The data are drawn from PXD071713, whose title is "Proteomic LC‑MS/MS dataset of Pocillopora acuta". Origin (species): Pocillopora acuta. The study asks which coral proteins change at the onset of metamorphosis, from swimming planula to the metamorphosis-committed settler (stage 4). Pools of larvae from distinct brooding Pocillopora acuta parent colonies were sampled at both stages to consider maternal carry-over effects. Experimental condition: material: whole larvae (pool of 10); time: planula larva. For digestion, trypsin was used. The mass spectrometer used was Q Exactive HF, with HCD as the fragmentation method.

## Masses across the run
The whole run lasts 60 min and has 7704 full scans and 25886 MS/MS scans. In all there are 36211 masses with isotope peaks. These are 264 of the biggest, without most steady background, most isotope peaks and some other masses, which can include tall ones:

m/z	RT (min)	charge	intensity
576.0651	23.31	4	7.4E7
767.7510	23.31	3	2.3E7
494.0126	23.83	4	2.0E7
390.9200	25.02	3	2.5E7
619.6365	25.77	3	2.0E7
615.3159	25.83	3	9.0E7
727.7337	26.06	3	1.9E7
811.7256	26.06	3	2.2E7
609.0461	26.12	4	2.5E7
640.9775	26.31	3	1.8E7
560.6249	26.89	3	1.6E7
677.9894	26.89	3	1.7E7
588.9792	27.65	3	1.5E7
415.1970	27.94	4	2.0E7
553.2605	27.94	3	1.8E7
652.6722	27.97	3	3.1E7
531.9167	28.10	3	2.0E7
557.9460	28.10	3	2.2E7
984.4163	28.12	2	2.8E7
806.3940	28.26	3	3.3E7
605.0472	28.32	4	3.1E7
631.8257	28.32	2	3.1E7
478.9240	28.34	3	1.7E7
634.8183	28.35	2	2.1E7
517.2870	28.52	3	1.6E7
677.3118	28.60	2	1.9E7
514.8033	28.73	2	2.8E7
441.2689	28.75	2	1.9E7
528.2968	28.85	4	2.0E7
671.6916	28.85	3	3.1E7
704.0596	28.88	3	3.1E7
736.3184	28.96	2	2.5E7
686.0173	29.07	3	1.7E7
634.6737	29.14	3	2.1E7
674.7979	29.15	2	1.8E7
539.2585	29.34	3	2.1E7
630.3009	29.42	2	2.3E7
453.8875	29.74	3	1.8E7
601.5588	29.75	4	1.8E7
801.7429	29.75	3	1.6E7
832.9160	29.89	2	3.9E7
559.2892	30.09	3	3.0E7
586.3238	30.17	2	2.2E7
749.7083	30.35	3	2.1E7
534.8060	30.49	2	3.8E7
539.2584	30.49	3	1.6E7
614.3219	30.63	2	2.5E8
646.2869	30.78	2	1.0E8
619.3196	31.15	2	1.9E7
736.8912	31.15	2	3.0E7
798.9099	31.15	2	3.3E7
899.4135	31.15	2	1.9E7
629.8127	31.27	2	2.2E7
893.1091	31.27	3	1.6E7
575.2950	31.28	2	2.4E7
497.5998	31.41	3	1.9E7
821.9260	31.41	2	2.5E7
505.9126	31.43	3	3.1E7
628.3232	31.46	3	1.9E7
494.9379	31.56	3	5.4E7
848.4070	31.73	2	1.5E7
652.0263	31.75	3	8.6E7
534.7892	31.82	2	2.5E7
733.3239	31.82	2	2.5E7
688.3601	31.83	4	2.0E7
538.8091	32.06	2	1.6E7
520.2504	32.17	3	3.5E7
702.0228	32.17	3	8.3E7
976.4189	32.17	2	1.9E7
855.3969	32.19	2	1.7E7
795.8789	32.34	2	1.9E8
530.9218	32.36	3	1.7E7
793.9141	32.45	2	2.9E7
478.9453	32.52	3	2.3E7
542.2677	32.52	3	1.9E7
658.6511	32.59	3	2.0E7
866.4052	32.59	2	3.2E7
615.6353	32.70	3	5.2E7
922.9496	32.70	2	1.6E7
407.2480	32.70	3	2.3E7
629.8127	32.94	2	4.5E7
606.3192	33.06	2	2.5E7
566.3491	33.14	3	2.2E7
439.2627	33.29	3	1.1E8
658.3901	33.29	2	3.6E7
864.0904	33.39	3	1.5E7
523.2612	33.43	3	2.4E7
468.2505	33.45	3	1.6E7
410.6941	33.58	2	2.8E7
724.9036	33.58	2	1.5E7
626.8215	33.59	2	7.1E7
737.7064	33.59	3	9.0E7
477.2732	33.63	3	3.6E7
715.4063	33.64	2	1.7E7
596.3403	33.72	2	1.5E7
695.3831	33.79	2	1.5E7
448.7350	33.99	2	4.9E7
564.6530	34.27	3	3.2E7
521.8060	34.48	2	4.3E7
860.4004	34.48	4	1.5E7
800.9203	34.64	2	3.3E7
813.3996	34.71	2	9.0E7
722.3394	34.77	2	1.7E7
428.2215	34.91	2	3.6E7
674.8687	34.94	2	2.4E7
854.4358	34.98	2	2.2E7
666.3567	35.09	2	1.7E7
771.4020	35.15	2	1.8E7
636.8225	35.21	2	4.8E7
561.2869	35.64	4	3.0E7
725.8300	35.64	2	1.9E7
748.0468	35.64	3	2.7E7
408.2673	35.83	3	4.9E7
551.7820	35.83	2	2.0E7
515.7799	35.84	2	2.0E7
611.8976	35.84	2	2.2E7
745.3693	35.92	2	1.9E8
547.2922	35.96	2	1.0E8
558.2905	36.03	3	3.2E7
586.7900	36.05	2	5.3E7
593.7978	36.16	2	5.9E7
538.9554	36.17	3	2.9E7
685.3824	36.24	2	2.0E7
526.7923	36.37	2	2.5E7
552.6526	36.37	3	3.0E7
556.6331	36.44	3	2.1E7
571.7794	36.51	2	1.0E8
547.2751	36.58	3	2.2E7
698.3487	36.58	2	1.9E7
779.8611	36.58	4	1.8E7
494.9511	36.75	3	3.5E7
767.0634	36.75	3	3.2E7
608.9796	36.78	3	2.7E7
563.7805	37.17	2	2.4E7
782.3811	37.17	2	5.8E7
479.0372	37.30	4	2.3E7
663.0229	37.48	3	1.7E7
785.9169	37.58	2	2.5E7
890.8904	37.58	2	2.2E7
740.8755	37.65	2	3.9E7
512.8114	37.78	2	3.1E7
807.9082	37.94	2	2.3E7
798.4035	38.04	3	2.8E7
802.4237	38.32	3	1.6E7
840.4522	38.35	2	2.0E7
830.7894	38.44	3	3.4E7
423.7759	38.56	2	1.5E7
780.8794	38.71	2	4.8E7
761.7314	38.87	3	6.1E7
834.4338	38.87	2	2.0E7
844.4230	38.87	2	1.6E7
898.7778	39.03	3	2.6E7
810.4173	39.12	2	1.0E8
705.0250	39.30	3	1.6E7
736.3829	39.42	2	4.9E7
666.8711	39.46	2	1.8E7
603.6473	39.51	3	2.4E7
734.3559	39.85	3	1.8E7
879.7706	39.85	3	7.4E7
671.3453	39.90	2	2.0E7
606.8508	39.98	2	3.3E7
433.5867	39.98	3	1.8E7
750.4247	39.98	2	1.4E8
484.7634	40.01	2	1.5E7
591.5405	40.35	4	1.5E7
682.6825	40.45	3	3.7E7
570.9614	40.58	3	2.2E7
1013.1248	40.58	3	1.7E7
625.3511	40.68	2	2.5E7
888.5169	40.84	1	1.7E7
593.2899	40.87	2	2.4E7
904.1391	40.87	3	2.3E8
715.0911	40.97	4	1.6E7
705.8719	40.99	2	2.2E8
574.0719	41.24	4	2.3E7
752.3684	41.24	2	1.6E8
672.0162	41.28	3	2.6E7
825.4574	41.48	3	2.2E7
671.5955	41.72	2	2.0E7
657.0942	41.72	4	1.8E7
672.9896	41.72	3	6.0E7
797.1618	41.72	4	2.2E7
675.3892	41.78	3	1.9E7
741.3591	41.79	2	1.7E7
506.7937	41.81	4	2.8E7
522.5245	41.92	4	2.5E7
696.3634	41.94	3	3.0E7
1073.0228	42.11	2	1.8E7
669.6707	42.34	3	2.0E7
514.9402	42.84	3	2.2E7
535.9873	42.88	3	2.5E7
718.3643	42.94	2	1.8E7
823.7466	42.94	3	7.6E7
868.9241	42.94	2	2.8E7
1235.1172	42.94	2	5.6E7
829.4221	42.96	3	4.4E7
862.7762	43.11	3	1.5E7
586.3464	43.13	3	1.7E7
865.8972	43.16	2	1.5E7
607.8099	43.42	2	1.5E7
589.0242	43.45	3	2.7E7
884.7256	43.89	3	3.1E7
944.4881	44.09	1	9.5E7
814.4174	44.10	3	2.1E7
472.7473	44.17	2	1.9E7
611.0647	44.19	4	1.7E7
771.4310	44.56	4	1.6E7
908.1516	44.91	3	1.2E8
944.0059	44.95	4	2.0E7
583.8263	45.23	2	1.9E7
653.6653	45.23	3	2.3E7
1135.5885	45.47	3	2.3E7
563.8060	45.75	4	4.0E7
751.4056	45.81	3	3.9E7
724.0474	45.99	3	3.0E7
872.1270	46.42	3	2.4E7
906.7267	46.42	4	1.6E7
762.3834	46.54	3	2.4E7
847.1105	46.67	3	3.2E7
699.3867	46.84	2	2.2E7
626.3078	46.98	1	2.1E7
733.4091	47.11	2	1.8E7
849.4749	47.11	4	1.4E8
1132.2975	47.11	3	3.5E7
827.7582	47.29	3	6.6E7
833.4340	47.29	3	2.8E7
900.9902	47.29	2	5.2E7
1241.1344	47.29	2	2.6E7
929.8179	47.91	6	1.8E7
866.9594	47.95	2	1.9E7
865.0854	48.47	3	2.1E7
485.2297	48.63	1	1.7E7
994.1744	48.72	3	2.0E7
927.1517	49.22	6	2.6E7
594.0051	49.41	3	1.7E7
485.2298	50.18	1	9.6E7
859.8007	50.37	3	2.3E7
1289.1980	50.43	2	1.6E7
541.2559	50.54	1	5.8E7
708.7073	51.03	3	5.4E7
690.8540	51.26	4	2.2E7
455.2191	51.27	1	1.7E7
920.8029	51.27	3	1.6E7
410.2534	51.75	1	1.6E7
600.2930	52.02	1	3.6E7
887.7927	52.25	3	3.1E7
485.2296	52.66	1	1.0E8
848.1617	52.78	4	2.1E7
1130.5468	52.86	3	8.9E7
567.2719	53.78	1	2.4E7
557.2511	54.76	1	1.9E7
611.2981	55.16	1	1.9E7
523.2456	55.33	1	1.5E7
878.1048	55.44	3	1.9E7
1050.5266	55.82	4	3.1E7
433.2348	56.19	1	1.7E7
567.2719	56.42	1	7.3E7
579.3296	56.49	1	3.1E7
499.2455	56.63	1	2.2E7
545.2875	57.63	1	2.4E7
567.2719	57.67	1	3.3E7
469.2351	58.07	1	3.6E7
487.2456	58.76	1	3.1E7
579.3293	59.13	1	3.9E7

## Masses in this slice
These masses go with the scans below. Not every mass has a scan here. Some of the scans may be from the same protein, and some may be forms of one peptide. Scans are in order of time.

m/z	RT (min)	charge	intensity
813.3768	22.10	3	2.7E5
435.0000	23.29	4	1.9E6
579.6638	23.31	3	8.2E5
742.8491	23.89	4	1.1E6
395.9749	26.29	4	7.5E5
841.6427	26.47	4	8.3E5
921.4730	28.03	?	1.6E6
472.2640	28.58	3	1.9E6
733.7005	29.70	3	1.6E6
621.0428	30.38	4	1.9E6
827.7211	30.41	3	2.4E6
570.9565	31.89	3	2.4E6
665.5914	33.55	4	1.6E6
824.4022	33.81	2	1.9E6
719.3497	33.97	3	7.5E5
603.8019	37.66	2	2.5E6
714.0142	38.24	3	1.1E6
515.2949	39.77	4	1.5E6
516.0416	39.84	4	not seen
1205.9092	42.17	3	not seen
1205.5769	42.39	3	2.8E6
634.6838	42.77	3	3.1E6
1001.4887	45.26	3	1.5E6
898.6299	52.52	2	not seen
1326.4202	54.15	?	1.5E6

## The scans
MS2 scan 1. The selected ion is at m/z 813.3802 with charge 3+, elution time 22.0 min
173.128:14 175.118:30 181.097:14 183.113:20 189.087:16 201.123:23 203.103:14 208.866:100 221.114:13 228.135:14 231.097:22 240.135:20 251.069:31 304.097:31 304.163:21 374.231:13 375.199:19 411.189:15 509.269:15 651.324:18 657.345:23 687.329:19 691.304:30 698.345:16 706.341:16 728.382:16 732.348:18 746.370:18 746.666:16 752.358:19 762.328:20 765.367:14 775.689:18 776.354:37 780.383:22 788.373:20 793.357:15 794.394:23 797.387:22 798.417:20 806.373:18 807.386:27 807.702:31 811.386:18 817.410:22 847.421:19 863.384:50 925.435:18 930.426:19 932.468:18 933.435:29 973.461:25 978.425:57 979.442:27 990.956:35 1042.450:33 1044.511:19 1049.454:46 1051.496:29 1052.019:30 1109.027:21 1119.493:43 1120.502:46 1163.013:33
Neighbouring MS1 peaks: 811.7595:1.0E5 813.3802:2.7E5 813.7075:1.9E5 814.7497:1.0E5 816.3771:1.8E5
Assignment: ISAADDARKEFNAADTASNDAER
Estimated probability: 99%
From: Glucosidase 2 subunit beta (pdam_00002283, A0A3M6TFN7, Pocillopora damicornis)
What each peak is: 173.128 is a2, 175.118 is y1, 183.113 is b2-H2O, 201.123 is b2, 304.163 is y2, 375.199 is y3, 691.304 is y6, 762.328 is y7, 788.373 is b15++, 807.386 is parent-H2O+++, 807.702 is parent-NH3+++, 863.384 is y8, 933.435 is y17++, 978.425 is y9, 990.956 is y18++, 1049.454 is y10, 1119.493 is y21++, 1120.502 is y11, 1163.013 is y22++

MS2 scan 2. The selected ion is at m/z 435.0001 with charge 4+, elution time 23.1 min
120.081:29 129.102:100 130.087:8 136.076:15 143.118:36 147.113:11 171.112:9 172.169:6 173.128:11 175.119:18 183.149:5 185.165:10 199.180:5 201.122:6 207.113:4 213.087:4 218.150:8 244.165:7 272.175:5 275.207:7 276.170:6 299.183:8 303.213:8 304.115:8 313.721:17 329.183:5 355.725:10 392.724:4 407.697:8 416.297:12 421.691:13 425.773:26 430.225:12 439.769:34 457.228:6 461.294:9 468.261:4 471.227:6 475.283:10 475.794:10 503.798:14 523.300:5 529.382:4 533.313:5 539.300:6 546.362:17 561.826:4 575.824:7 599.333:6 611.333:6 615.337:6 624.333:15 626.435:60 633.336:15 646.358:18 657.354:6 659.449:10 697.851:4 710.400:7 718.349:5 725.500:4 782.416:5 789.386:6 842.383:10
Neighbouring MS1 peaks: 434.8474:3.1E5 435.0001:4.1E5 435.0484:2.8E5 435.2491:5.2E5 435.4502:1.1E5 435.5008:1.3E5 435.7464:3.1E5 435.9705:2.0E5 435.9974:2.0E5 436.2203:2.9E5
Assignment: AVFKADQDHVPILKR
Estimated probability: 99%
From: Sodium/potassium-transporting ATPase subunit alpha (PMEA_00024700, A0AAU9XMG9, Pocillopora meandrina)
What each peak is: 120.081 is imm(F), 143.118 is a2, 171.112 is b2, 175.119 is y1, 303.213 is y2, 313.721 is y5++, 416.297 is y3, 529.382 is y4, 626.435 is y5, 646.358 is y11++, 710.400 is y12++, 725.500 is y6

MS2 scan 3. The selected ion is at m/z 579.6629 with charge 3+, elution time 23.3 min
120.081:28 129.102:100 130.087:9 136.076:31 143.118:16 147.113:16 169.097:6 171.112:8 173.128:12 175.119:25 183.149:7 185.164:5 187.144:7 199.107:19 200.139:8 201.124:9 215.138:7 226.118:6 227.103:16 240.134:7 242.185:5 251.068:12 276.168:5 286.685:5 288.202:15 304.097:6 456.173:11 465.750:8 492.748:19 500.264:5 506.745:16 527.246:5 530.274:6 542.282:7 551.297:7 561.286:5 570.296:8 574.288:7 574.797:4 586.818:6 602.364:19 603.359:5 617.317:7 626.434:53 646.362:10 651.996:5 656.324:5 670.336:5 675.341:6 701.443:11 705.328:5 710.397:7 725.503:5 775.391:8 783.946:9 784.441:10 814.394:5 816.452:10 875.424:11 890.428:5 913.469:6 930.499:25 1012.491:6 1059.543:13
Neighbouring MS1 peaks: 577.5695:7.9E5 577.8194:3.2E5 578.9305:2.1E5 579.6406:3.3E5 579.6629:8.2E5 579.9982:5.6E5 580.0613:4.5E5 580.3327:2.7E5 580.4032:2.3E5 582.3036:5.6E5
Same neutral mass as scan 2, at another charge and at about the same time. The peaks in common include that scan's b2, y1, y5, y6 and y11++.
Assignment: AVFKADQDHVPILKR
Estimated probability: 99%
From: Sodium/potassium-transporting ATPase subunit alpha (PMEA_00024700, A0AAU9XMG9, Pocillopora meandrina)
What each peak is: 120.081 is imm(F), 143.118 is a2, 171.112 is b2, 175.119 is y1, 200.139 is y3-NH3++, 506.745 is b9++, 626.434 is y5, 646.362 is y11++, 725.503 is y6, 783.946 is y13++, 784.441 is y13++ isotope, 875.424 is b8, 1012.491 is b9

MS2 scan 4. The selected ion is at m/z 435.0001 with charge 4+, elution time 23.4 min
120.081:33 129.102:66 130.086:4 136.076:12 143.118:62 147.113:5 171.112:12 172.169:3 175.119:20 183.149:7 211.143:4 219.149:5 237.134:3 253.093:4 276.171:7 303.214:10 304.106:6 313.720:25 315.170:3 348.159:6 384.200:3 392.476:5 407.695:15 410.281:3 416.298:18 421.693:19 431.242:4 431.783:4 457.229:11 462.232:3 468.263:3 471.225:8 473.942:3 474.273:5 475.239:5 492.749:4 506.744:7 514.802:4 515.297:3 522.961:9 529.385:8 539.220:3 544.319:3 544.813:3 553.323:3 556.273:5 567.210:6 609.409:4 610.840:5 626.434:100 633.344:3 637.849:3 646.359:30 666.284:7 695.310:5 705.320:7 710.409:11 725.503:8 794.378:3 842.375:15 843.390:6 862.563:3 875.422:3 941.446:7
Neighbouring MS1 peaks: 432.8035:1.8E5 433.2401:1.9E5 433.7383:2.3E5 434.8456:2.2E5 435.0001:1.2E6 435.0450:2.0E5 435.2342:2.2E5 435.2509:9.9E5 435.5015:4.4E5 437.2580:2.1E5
Same precursor as scan 2 and at about the same time. Recurring here: that scan's y2, y3, y4, y5, y5++, y6, y11++ and y12++.
Assignment: AVFKADQDHVPILKR
Estimated probability: 99%
From: Sodium/potassium-transporting ATPase subunit alpha (PMEA_00024700, A0AAU9XMG9, Pocillopora meandrina)
What each peak is: 120.081 is imm(F), 143.118 is a2, 171.112 is b2, 175.119 is y1, 183.149 is PI-CO internal, 211.143 is PI internal, 237.134 is HV internal, 253.093 is DH internal, 276.171 is FK internal, 303.214 is y2, 313.720 is y5++, 392.476 is y13++++, 416.298 is y3, 431.242 is y11+++, 431.783 is y7++, 462.232 is FKAD internal, 473.942 is y12+++, 474.273 is y12+++ isotope, 506.744 is b9++, 522.961 is y13+++, 529.385 is y4, 544.319 is y9-H2O++, 544.813 is y9-NH3++, 553.323 is y9++, 556.273 is b10++, 609.409 is y5-NH3, 610.840 is y10++, 626.434 is y5, 637.849 is y11-NH3++, 646.359 is y11++, 710.409 is y12++, 725.503 is y6, 862.563 is y7, 875.422 is b8

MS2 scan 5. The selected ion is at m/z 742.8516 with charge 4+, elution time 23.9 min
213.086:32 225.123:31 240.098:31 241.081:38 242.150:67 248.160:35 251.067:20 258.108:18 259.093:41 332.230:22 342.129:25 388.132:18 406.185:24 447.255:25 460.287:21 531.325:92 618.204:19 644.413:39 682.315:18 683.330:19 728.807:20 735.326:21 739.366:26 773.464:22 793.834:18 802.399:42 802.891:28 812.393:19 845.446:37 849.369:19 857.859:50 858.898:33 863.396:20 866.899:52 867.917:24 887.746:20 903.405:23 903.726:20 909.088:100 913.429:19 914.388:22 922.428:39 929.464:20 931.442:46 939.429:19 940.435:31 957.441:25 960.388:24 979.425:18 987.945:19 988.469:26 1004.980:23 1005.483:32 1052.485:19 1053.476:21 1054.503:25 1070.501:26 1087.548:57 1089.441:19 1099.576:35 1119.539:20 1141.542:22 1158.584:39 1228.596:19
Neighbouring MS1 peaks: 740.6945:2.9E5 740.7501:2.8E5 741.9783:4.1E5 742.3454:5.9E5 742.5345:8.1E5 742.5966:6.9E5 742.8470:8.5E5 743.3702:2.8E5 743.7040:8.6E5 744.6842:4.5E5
Assignment: IQPDEM(ox)EVEEEKQHEGIQQYYVTK via the M+2 peak
Estimated probability: 70%
From: 26S proteasome regulatory subunit 8 (pdam_00015526, A0A3M6UFS7, Pocillopora damicornis), if the peptide is right
What each peak is: 225.123 is b2-NH3, 242.150 is b2, 248.160 is y2, 342.129 is PDE internal, 388.132 is EEE internal, 618.204 is PDEM(ox)E internal, 683.330 is y11++, 728.807 is b12-NH3++, 802.399 is y13-H2O++, 909.088 is y22+++, 929.464 is y7, 931.442 is y15-H2O++, 1004.980 is y16++, 1005.483 is y16++ isotope, 1054.503 is y17++, 1099.576 is y9

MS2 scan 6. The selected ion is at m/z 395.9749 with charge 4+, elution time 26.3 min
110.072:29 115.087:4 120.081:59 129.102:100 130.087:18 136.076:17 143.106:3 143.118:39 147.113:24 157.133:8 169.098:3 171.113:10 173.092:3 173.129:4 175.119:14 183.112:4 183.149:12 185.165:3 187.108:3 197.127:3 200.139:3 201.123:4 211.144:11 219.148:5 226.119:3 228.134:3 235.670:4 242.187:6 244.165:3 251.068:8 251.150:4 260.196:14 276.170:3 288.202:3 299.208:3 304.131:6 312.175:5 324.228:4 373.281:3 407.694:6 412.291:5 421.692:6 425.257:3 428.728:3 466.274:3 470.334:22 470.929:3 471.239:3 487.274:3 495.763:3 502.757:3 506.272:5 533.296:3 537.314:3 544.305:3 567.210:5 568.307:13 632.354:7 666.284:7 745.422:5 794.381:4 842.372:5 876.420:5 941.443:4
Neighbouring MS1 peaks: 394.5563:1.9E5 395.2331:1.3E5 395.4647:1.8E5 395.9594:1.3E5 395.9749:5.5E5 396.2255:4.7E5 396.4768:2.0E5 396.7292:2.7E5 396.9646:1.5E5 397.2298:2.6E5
Against scan 3, this peptide measures about 156.10 Da lighter. The peaks in common include that scan's b2. Moved by the same mass, divided by the ion's charge: that scan's y5 to 470.334 (y4 here), y11++ to 568.307 (y10++ here).
Assignment: AVFKADQDHVPILK
Estimated probability: 99%
From: Sodium/potassium-transporting ATPase subunit alpha (PMEA_00024700, A0AAU9XMG9, Pocillopora meandrina)
What each peak is: 110.072 is imm(H), 120.081 is imm(F), 129.102 is y1-H2O, 130.087 is y1-NH3, 143.118 is a2, 147.113 is y1, 171.113 is b2, 183.149 is PI-CO internal, 197.127 is VP internal, 200.139 is KA internal, 211.144 is PI internal, 235.670 is y4++, 242.187 is y2-H2O, 260.196 is y2, 276.170 is FK internal, 324.228 is PIL internal, 373.281 is y3, 466.274 is y8-H2O++, 470.334 is y4, 470.929 is y12+++, 568.307 is y10++, 632.354 is y11++

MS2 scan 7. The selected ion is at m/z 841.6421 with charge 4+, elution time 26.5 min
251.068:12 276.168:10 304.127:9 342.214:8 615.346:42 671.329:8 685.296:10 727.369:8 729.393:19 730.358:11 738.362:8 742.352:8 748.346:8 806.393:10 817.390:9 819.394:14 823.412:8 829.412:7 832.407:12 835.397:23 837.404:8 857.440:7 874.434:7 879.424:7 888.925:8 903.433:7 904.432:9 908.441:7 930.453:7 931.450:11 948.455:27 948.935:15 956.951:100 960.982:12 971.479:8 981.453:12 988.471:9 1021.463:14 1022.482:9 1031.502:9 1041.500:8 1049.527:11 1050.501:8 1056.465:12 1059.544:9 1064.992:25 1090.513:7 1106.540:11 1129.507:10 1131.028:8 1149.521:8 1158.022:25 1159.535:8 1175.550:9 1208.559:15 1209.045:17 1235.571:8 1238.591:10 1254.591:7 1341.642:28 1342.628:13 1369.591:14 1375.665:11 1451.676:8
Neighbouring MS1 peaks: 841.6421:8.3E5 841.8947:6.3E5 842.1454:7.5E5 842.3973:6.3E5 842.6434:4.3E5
Assignment: GFKVDNSSLTGESEPQSRGPDCTNQNPLETR
Estimated probability: 90%
From: Sodium/potassium-transporting ATPase subunit alpha (PMEA_00024700, A0AAU9XMG9, Pocillopora meandrina)
What each peak is: 276.168 is y2, 615.346 is y5, 729.393 is y6, 730.358 is b7-H2O, 817.390 is b8-H2O, 835.397 is b8, 857.440 is y7, 908.441 is y16++, 930.453 is b9-H2O, 931.450 is b9-NH3, 948.455 is y17-NH3++, 956.951 is y17++, 971.479 is y8, 1021.463 is y18++, 1031.502 is b10-H2O, 1049.527 is b10, 1056.465 is y19-NH3++, 1064.992 is y19++, 1106.540 is b11, 1129.507 is y20++, 1149.521 is y21-NH3++, 1158.022 is y21++, 1175.550 is y10, 1208.559 is y22++, 1235.571 is b12, 1369.591 is y12-H2O, 1451.676 is b14

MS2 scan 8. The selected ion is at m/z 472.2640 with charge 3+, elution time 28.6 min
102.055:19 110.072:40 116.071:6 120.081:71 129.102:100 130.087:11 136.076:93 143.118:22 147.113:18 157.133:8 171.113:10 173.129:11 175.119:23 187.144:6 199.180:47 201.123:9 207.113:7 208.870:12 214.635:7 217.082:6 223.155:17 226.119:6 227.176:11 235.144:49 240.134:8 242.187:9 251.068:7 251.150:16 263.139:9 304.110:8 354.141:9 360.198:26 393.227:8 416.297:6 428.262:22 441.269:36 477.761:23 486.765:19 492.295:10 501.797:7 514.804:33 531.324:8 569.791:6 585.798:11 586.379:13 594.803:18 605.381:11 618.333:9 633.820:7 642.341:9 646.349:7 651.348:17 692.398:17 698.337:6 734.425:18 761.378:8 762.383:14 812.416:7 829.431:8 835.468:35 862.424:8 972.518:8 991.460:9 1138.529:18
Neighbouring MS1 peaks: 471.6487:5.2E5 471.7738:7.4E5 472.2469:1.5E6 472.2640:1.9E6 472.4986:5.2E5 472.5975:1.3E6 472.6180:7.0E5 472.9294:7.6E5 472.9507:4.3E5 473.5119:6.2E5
Assignment: ILSEHTEIVFAR
Estimated probability: 99%
From: Sodium/potassium-transporting ATPase subunit alpha (PMEA_00024700, A0AAU9XMG9, Pocillopora meandrina)
What each peak is: 102.055 is imm(E), 110.072 is imm(H), 120.081 is imm(F), 175.119 is y1, 199.180 is a2, 227.176 is b2, 354.141 is SEH internal, 393.227 is y3, 477.761 is y8-H2O++, 486.765 is y8++, 492.295 is y4, 585.798 is y10-H2O++, 594.803 is y10++, 605.381 is y5, 642.341 is y11-H2O++, 651.348 is y11++, 734.425 is y6, 835.468 is y7, 972.518 is y8

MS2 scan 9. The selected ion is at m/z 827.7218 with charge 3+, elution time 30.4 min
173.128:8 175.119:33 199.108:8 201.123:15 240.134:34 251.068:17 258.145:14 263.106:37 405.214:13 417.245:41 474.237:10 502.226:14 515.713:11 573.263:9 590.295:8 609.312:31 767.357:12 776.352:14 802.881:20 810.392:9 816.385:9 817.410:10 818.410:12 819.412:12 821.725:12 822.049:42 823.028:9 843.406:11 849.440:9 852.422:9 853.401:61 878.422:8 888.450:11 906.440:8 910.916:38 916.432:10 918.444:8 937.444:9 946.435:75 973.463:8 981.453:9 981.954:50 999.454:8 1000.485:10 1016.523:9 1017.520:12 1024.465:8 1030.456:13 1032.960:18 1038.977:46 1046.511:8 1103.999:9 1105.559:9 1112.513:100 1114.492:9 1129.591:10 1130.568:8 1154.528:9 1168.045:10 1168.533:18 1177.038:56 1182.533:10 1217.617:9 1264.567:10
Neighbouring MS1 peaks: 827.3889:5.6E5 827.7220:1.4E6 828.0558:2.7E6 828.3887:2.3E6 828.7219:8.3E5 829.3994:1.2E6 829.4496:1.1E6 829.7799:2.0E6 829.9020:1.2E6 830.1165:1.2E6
Assignment: KEFNAADTASNDAEREISDLER
Estimated probability: 99%
From: Glucosidase 2 subunit beta (pdam_00002283, A0A3M6TFN7, Pocillopora damicornis)
What each peak is: 173.128 is IS-CO internal, 175.119 is y1, 201.123 is IS internal, 240.134 is b2-H2O, 258.145 is b2, 405.214 is b3, 417.245 is y3, 502.226 is b4-NH3, 573.263 is b5-NH3, 590.295 is b5, 609.312 is y10++, 767.357 is y13++, 776.352 is b7, 802.881 is y14++, 821.725 is parent-H2O+++, 822.049 is parent-NH3+++, 853.401 is y15++, 910.916 is y16++, 946.435 is y17++, 981.954 is y18++, 1030.456 is y19-NH3++, 1032.960 is b19++, 1038.977 is y19++, 1103.999 is y20-NH3++, 1112.513 is y20++, 1177.038 is y21++, 1217.617 is y10

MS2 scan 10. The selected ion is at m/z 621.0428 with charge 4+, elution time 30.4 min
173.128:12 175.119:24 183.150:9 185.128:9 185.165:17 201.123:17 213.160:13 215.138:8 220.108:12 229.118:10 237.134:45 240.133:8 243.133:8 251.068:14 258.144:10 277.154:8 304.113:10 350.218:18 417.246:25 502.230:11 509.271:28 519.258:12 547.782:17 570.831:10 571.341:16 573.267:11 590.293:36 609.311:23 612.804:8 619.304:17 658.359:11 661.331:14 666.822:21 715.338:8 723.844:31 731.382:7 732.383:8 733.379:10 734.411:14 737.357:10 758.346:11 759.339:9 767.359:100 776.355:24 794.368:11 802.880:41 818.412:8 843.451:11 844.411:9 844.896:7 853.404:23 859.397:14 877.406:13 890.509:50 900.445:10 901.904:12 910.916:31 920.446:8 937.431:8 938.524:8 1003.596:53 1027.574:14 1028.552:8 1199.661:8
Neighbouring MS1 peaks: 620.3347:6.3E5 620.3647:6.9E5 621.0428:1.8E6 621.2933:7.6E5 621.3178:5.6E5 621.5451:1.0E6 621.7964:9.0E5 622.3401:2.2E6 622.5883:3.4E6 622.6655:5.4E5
The same neutral mass as scan 9, in a different charge state and at about the same time. Recurring here: that scan's b7, y1, y3, y10++, y13++, y14++, y15++ and y16++.
Assignment: KEFNAADTASNDAEREISDLER
Estimated probability: 99%
From: Glucosidase 2 subunit beta (pdam_00002283, A0A3M6TFN7, Pocillopora damicornis)
What each peak is: 173.128 is IS-CO internal, 175.119 is y1, 201.123 is IS internal, 215.138 is EI-CO internal, 229.118 is DL internal, 240.133 is b2-H2O, 243.133 is EI internal, 258.144 is b2, 417.246 is y3, 502.230 is b4-NH3, 509.271 is y8++, 519.258 is b4, 573.267 is b5-NH3, 590.293 is b5, 609.311 is y10++, 619.304 is y5, 661.331 is b6, 666.822 is y11++, 715.338 is y12-NH3++, 723.844 is y12++, 732.383 is y6, 758.346 is b7-H2O, 767.359 is y13++, 776.355 is b7, 794.368 is y14-NH3++, 802.880 is y14++, 844.411 is y7-NH3, 844.896 is y15-NH3++, 853.404 is y15++, 859.397 is b8-H2O, 877.406 is b8, 901.904 is y16-H2O++, 910.916 is y16++, 937.431 is y17-H2O++

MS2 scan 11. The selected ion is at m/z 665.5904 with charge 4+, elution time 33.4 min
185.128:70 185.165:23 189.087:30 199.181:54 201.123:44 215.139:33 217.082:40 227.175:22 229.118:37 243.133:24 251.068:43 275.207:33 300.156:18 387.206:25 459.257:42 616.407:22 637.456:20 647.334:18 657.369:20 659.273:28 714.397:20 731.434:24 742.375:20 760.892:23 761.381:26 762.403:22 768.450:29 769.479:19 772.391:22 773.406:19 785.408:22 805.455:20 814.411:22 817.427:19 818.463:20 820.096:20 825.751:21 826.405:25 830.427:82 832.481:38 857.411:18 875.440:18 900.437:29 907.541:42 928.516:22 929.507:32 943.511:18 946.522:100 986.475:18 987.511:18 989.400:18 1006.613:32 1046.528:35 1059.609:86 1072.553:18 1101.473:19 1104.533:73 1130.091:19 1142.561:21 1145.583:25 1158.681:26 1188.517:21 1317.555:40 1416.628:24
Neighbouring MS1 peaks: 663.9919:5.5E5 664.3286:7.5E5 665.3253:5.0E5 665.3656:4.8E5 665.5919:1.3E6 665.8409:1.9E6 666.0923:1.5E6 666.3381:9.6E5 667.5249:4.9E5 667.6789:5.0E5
Assignment: ALDTDEDGRVTAQEVINTDLLDKK
Estimated probability: 90%
From: Glucosidase 2 subunit beta (pdam_00002283, A0A3M6TFN7, Pocillopora damicornis)
What each peak is: 185.128 is b2, 275.207 is y2, 300.156 is b3, 616.407 is y5, 714.397 is y6-NH3, 731.434 is y6, 825.751 is y22+++, 832.481 is y7, 857.411 is b16++, 928.516 is y8-H2O, 929.507 is y8-NH3, 946.522 is y8, 1059.609 is y9, 1072.553 is y19++, 1130.091 is y20++, 1158.681 is y10

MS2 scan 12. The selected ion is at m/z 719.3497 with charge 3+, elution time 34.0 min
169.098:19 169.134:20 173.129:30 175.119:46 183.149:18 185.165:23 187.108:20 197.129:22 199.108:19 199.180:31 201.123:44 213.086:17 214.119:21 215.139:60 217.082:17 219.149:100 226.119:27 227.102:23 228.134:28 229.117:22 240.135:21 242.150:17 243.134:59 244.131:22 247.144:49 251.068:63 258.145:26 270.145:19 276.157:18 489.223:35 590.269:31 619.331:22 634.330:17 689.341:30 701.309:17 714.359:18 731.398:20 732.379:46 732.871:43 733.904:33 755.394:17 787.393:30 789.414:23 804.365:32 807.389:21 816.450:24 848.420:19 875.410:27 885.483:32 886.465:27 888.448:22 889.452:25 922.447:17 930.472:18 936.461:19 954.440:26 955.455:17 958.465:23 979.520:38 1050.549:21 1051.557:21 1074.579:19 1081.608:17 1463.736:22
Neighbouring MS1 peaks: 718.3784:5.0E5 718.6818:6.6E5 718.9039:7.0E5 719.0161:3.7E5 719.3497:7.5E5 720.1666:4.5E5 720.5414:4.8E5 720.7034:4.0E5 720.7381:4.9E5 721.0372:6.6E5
Assignment: FVVDIDKSIDM[+15.9949]ADVTPNCR via the M+2 peak
Estimated probability: 90%
From: 26S proteasome regulatory subunit 8 (pdam_00015526, A0A3M6UFS7, Pocillopora damicornis)
What each peak is: 175.119 is y1, 219.149 is a2, 247.144 is b2, 489.223 is y4, 590.269 is y5, 689.341 is b6, 804.365 is y7, 875.410 is y8, 886.465 is b8-H2O, 922.447 is y17-CH4SO++, 954.440 is y17++

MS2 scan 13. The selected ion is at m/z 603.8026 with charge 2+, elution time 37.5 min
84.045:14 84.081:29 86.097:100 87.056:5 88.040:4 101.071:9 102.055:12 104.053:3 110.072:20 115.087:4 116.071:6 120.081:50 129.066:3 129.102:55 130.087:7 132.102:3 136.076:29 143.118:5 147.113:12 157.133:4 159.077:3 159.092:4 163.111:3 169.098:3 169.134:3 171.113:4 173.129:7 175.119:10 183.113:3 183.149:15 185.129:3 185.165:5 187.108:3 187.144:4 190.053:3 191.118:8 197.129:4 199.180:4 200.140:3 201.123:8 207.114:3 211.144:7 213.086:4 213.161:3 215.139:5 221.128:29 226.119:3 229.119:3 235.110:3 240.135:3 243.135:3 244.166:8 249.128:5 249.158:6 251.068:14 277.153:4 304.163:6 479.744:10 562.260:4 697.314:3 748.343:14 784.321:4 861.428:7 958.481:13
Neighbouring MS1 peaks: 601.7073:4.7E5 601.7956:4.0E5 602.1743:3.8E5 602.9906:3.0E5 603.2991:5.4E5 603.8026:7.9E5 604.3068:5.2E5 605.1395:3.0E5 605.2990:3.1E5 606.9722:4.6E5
Assignment: TFPLWNTCPK
Estimated probability: 90%
From: Uncharacterized protein (PMEA_00009237, A0AAU9WPL0, Pocillopora meandrina)
What each peak is: 84.081 is imm(K-NH3), 86.097 is imm(L/I), 87.056 is imm(N), 120.081 is imm(F), 129.102 is y1-H2O, 130.087 is y1-NH3, 147.113 is y1, 159.092 is imm(W), 183.149 is PL-CO internal, 211.144 is PL internal, 221.128 is a2, 244.166 is y2, 479.744 is y8++, 562.260 is y5, 748.343 is y6, 861.428 is y7, 958.481 is y8

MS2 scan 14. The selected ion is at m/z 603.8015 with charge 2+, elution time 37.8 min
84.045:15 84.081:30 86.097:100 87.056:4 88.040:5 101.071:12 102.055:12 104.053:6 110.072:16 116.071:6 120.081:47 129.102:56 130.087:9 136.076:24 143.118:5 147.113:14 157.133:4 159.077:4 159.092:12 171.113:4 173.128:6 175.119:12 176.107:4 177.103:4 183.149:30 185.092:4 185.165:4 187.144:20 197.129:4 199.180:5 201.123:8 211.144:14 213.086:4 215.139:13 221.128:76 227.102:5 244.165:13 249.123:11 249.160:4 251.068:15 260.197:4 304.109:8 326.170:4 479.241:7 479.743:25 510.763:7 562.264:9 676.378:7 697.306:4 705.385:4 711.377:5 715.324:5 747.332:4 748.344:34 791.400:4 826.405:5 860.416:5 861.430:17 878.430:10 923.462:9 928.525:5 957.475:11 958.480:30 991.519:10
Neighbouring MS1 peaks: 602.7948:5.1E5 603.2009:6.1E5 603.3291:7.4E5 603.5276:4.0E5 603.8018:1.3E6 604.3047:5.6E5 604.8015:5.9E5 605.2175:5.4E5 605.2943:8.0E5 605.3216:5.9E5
Same precursor as scan 13 and at about the same time. Recurring here: that scan's y1, y2, y5, y6, y7, y8 and y8++.
Assignment: TFPLWNTCPK
Estimated probability: 90%
From: Uncharacterized protein (PMEA_00009237, A0AAU9WPL0, Pocillopora meandrina)
What each peak is: 84.081 is imm(K-NH3), 86.097 is imm(L/I), 87.056 is imm(N), 120.081 is imm(F), 129.102 is y1-H2O, 130.087 is y1-NH3, 147.113 is y1, 159.092 is imm(W), 183.149 is PL-CO internal, 211.144 is PL internal, 221.128 is a2, 244.165 is y2, 249.123 is b2, 479.743 is y8++, 562.264 is y5, 715.324 is PLWNTC internal, 748.344 is y6, 861.430 is y7, 958.480 is y8

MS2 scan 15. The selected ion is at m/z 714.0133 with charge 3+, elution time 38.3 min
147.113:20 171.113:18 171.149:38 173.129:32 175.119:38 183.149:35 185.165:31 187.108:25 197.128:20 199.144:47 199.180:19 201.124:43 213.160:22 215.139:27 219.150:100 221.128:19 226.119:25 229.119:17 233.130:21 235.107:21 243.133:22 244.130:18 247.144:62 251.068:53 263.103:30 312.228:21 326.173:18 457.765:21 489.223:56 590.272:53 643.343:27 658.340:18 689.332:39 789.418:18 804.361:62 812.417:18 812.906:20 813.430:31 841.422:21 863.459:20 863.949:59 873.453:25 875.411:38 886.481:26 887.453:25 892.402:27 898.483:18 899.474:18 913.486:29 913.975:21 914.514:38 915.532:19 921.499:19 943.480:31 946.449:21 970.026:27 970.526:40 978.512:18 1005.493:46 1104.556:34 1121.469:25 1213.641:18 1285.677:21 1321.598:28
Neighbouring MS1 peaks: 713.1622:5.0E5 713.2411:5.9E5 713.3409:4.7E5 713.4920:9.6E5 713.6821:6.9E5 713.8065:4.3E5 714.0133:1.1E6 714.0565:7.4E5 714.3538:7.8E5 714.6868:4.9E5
Assignment: FVVDIDKSIDMADVTPNCR via the M+2 peak
Estimated probability: 90%
From: 26S proteasome regulatory subunit 8 (pdam_00015526, A0A3M6UFS7, Pocillopora damicornis)
What each peak is: 175.119 is y1, 219.150 is a2, 247.144 is b2, 489.223 is y4, 590.272 is y5, 689.332 is y6, 804.361 is y7, 875.411 is y8, 886.481 is b8-H2O, 887.453 is b8-NH3, 946.449 is y17++, 1121.469 is y10, 1321.598 is y12

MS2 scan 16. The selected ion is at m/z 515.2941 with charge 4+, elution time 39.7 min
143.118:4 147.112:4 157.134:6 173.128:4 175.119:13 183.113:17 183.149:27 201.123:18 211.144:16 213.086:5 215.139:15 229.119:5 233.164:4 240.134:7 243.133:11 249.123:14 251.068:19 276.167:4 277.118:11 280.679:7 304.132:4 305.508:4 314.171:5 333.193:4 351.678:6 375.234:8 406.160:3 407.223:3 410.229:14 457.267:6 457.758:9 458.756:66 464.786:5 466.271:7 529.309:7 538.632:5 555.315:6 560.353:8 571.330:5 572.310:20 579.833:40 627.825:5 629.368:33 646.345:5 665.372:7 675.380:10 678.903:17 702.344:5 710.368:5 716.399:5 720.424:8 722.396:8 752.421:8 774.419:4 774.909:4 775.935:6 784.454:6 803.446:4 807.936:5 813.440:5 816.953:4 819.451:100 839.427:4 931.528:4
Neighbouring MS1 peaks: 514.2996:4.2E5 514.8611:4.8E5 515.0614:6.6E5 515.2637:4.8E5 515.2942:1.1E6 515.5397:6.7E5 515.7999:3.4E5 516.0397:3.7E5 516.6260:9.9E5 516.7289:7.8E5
Assignment: IEALQM(ox)VVTEEIKNLRR
Estimated probability: 90%
From: 26S proteasome regulatory subunit 8 (pdam_00015526, A0A3M6UFS7, Pocillopora damicornis)
What each peak is: 175.119 is y1, 215.139 is a2, 243.133 is b2, 314.171 is b3, 464.786 is y7++, 529.309 is y8++, 555.315 is b5, 579.833 is y9++, 629.368 is y10++, 678.903 is y11++, 702.344 is b6, 720.424 is y12-CH4SO++, 752.421 is y12++

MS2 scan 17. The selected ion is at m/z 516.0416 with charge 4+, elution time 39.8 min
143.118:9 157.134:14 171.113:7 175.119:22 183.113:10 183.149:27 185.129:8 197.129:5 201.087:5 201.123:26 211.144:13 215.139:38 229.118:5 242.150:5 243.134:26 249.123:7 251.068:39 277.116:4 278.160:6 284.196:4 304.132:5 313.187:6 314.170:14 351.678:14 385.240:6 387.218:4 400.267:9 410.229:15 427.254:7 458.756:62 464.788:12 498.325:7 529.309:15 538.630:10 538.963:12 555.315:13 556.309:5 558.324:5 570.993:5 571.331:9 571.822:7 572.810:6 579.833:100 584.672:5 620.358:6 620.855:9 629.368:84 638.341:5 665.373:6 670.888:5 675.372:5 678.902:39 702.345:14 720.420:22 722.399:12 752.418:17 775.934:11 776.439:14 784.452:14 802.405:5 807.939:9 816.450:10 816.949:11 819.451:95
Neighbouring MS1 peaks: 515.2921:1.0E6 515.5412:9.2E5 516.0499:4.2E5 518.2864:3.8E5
Assignment: IEALQM(ox)VVTEEIKNLRR via the M+3 peak
Estimated probability: 99%
From: 26S proteasome regulatory subunit 8 (pdam_00015526, A0A3M6UFS7, Pocillopora damicornis)
What each peak is: 157.134 is AL-CO internal, 175.119 is y1, 183.113 is VT-H2O internal, 185.129 is AL internal, 201.087 is EA internal, 201.123 is VT internal, 215.139 is a2, 242.150 is LQ internal, 243.134 is b2, 313.187 is ALQ internal, 314.170 is b3, 400.267 is y6++, 427.254 is b4, 464.788 is y7++, 529.309 is y8++, 555.315 is b5, 579.833 is y9++, 620.358 is y10-H2O++, 620.855 is y10-NH3++, 629.368 is y10++, 678.902 is y11++, 702.345 is b6, 720.420 is y12-CH4SO++, 752.418 is y12++, 784.452 is y13-CH4SO++, 816.450 is y13++, 816.949 is y13++ isotope

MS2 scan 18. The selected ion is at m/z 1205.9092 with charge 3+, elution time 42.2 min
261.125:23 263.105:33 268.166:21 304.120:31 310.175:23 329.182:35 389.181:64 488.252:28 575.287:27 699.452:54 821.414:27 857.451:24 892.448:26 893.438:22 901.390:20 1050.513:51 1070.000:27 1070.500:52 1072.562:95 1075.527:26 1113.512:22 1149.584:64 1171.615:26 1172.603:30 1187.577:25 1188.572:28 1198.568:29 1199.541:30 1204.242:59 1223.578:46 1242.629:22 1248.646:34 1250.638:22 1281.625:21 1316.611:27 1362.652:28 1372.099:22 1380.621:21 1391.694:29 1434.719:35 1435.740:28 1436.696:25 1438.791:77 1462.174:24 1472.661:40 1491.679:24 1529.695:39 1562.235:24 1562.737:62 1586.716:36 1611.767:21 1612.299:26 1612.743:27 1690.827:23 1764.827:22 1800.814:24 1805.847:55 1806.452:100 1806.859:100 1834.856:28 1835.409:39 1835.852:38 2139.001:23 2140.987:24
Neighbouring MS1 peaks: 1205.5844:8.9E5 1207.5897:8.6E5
Assignment: TLNLNLGQQEEFSPLQGQCFEYTDREYVYK via the M+3 peak
Estimated probability: 35%
Alternative assignments: TLNLN[+0.9840]LGQQEEFSPLQGQCFEYTDREYVYK via the M+2 peak - 20%; TLNLNLGQQ[+0.9840]EEFSPLQGQCFEYTDREYVYK via the M+2 peak - 5%
Either deamidation, or the instrument picked a heavier isotope.
From: Glucosidase 2 subunit beta (pdam_00002283, A0A3M6TFN7, Pocillopora damicornis), if the peptide is right
What each peak is, assuming the first: 310.175 is y2, 329.182 is b3, 857.451 is y6, 1070.000 is y17++, 1070.500 is y17++ isotope, 1113.512 is y18++, 1223.578 is b11-NH3, 1472.661 is y24++, 1800.814 is y14, 1806.859 is parent++, 2139.001 is y17

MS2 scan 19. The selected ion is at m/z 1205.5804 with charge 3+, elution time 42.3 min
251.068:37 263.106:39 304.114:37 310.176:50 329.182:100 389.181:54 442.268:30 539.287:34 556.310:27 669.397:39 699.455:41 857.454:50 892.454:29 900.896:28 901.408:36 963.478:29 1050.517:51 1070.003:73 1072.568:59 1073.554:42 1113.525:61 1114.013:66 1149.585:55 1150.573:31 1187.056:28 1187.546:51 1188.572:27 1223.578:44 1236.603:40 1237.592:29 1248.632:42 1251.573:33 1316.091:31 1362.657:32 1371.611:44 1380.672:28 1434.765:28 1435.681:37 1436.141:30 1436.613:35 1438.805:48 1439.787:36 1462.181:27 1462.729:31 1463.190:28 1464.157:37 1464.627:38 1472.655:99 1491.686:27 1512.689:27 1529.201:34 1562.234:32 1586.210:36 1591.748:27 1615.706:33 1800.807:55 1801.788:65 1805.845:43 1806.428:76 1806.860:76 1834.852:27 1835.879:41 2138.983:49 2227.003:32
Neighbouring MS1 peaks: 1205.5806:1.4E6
Assignment: TLNLNLGQQEEFSPLQGQCFEYTDREYVYK via the M+2 peak
Estimated probability: 90%
From: Glucosidase 2 subunit beta (pdam_00002283, A0A3M6TFN7, Pocillopora damicornis)
What each peak is: 310.176 is y2, 329.182 is b3, 442.268 is b4, 539.287 is b5-NH3, 556.310 is b5, 669.397 is b6, 857.454 is y6, 900.896 is y14++, 1070.003 is y17++, 1113.525 is y18++, 1187.056 is y19++, 1223.578 is b11-NH3, 1236.603 is y9, 1251.573 is y20++, 1316.091 is y21++, 1371.611 is y22-NH3++, 1464.157 is y24-NH3++, 1472.655 is y24++, 1512.689 is y11, 1529.201 is y25++, 1586.210 is y26++, 1615.706 is y12, 1800.807 is y14, 1806.860 is parent++, 2138.983 is y17

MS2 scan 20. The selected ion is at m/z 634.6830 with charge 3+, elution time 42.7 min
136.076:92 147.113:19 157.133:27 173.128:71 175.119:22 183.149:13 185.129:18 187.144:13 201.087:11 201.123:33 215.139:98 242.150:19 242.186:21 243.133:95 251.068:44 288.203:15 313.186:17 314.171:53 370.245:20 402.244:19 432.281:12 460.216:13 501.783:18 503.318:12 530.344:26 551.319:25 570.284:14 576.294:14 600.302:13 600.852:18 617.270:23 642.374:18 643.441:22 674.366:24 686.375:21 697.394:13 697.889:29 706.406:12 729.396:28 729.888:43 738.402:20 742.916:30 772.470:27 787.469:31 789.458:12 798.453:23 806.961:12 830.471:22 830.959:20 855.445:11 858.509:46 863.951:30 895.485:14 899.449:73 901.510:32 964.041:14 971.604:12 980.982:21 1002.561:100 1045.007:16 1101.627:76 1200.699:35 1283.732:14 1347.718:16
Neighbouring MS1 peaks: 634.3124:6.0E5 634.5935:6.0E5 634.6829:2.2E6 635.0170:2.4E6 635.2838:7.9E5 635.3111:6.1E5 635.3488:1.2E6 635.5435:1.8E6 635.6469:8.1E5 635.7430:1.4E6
Relative to scan 16, the neutral mass is about 156.12 Da lighter. Recurring here: that scan's b2, b3 and y1. Moved by the same mass, divided by the ion's charge: scan 16's y9++ to 501.783 (y8++ here), y10++ to 551.319 (y9++ here), y11++ to 600.852 (y10++ here), y12++ to 674.366 (y11++ here).
Assignment: IEALQM(ox)VVTEEIKNLR
Estimated probability: 99%
From: 26S proteasome regulatory subunit 8 (pdam_00015526, A0A3M6UFS7, Pocillopora damicornis)
What each peak is: 157.133 is AL-CO internal, 173.128 is VT-CO internal, 175.119 is y1, 185.129 is AL internal, 201.087 is EA internal, 201.123 is VT internal, 215.139 is a2, 242.150 is LQ internal, 243.133 is b2, 288.203 is y2, 313.186 is ALQ internal, 314.171 is b3, 402.244 is y3, 501.783 is y8++, 530.344 is y4, 551.319 is y9++, 600.852 is y10++, 642.374 is y11-CH4SO++, 674.366 is y11++, 729.396 is y12-H2O++, 729.888 is y12-NH3++, 738.402 is y12++, 772.470 is y6, 830.471 is y14++, 901.510 is y7, 1002.561 is y8, 1101.627 is y9, 1200.699 is y10, 1283.732 is y11-CH4SO, 1347.718 is y11
Likely co-fragmented peptide: LKQPWKSEFTDHASAAYQILAGNLATAIK, 5+, precursor 635.34. Ions: 147.113 is y1, 242.186 is b2, 370.245 is b3, 432.281 is y4, 503.318 is y5, 787.469 is y8, 858.509 is y9

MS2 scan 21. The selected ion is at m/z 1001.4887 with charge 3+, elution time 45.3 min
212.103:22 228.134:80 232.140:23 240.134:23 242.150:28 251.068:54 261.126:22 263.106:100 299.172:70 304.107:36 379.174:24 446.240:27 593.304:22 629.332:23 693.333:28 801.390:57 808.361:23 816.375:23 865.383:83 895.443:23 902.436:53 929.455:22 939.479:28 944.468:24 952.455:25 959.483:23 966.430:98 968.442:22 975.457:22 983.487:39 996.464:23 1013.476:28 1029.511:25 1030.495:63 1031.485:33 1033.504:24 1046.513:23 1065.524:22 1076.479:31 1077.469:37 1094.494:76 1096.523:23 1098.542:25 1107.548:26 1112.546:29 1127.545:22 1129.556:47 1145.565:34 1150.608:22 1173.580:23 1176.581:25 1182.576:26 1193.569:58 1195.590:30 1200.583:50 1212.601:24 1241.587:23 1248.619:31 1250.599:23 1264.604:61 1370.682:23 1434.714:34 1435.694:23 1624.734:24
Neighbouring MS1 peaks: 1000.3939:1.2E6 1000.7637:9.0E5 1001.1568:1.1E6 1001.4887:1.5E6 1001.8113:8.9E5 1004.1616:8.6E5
Assignment: NLAFFSTNGLEGNCVGIAVQTGDNTVM[+15.9949]GR via the M+1 peak
Estimated probability: 85%
From: Sodium/potassium-transporting ATPase subunit alpha (PMEA_00024700, A0AAU9XMG9, Pocillopora meandrina)
What each peak is: 228.134 is b2, 232.140 is y2, 242.150 is GIA internal, 299.172 is b3, 379.174 is y3, 446.240 is b4, 593.304 is b5, 693.333 is y6, 801.390 is y8-CH4SO, 808.361 is y7, 865.383 is y8, 895.443 is b8, 902.436 is y9-CH4SO, 952.455 is b9, 966.430 is y9, 1030.495 is y10-CH4SO, 1065.524 is b10, 1076.479 is y10-H2O, 1077.469 is y10-NH3, 1094.494 is y10, 1129.556 is y11-CH4SO, 1176.581 is b11-H2O, 1193.569 is y11, 1264.604 is y12, 1434.714 is y14, 1435.694 is y28-NH3++, 1624.734 is b16

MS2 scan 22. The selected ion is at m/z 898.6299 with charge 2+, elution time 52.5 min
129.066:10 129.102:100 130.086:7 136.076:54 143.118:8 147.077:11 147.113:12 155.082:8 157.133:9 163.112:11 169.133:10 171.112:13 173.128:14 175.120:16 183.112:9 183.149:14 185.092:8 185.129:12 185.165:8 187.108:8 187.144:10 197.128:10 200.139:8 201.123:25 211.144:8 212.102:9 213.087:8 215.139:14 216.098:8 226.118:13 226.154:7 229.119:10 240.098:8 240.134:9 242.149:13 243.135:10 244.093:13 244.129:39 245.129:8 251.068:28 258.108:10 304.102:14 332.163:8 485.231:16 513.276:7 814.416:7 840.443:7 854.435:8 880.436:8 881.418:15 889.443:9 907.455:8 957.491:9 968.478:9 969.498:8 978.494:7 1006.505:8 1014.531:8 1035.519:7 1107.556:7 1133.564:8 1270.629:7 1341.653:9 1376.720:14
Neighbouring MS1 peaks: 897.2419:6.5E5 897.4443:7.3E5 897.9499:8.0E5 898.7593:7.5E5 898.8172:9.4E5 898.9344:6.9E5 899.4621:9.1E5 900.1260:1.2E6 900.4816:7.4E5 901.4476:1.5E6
Assignment: unknown

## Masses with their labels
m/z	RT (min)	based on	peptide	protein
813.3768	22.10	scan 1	ISAADDARKEFNAADTASNDAER	Glucosidase 2 subunit beta (A0A3M6TFN7)
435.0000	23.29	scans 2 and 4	AVFKADQDHVPILKR	Sodium/potassium-transporting ATPase subunit alpha (A0AAU9XMG9)
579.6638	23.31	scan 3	AVFKADQDHVPILKR	Sodium/potassium-transporting ATPase subunit alpha (A0AAU9XMG9)
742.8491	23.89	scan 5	IQPDEM(ox)EVEEEKQHEGIQQYYVTK via the M+2 peak (uncertain)	26S proteasome regulatory subunit 8 (A0A3M6UFS7), if the peptide is right
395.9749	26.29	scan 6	AVFKADQDHVPILK	Sodium/potassium-transporting ATPase subunit alpha (A0AAU9XMG9)
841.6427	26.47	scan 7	GFKVDNSSLTGESEPQSRGPDCTNQNPLETR	Sodium/potassium-transporting ATPase subunit alpha (A0AAU9XMG9)
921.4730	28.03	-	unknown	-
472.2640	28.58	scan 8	ILSEHTEIVFAR	Sodium/potassium-transporting ATPase subunit alpha (A0AAU9XMG9)
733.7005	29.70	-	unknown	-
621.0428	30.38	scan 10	KEFNAADTASNDAEREISDLER	Glucosidase 2 subunit beta (A0A3M6TFN7)
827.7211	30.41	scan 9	KEFNAADTASNDAEREISDLER	Glucosidase 2 subunit beta (A0A3M6TFN7)
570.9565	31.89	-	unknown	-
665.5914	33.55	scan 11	ALDTDEDGRVTAQEVINTDLLDKK	Glucosidase 2 subunit beta (A0A3M6TFN7)
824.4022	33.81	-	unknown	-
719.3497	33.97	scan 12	FVVDIDKSIDM[+15.9949]ADVTPNCR via the M+2 peak	26S proteasome regulatory subunit 8 (A0A3M6UFS7)
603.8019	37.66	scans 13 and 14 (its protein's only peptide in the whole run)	TFPLWNTCPK	Uncharacterized protein (A0AAU9WPL0) (rests on one peptide)
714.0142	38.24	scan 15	FVVDIDKSIDMADVTPNCR via the M+2 peak	26S proteasome regulatory subunit 8 (A0A3M6UFS7)
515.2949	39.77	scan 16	IEALQM(ox)VVTEEIKNLRR	26S proteasome regulatory subunit 8 (A0A3M6UFS7)
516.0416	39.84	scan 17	IEALQM(ox)VVTEEIKNLRR via the M+3 peak	26S proteasome regulatory subunit 8 (A0A3M6UFS7)
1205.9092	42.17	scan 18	TLNLNLGQQEEFSPLQGQCFEYTDREYVYK via the M+3 peak (only a guess)	Glucosidase 2 subunit beta (A0A3M6TFN7), if the peptide is right
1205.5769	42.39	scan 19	TLNLNLGQQEEFSPLQGQCFEYTDREYVYK via the M+2 peak	Glucosidase 2 subunit beta (A0A3M6TFN7)
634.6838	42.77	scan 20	IEALQM(ox)VVTEEIKNLR	26S proteasome regulatory subunit 8 (A0A3M6UFS7)
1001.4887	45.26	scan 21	NLAFFSTNGLEGNCVGIAVQTGDNTVM[+15.9949]GR via the M+1 peak	Sodium/potassium-transporting ATPase subunit alpha (A0AAU9XMG9)
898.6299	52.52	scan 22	unknown	-
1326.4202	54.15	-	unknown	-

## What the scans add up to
- Scans 1, 9, 10, 11 and 19: 4 peptides of Glucosidase 2 subunit beta (pdam_00002283, A0A3M6TFN7, Pocillopora damicornis). These scans cover residues 233-256 and 395-454 of its 556 residues. Scan 18 may belong here too.
- Scans 2, 3, 4, 6, 7, 8 and 21: 5 peptides of Sodium/potassium-transporting ATPase subunit alpha (PMEA_00024700, A0AAU9XMG9, Pocillopora meandrina). These scans cover residues 238-297, 459-473 and 710-721 of its 1045 residues.
- Scans 12, 15, 16, 17 and 20: 3 peptides of 26S proteasome regulatory subunit 8 (pdam_00015526, A0A3M6UFS7, Pocillopora damicornis). These scans cover residues 53-69 and 120-138 of its 412 residues. Scan 5 may belong here too.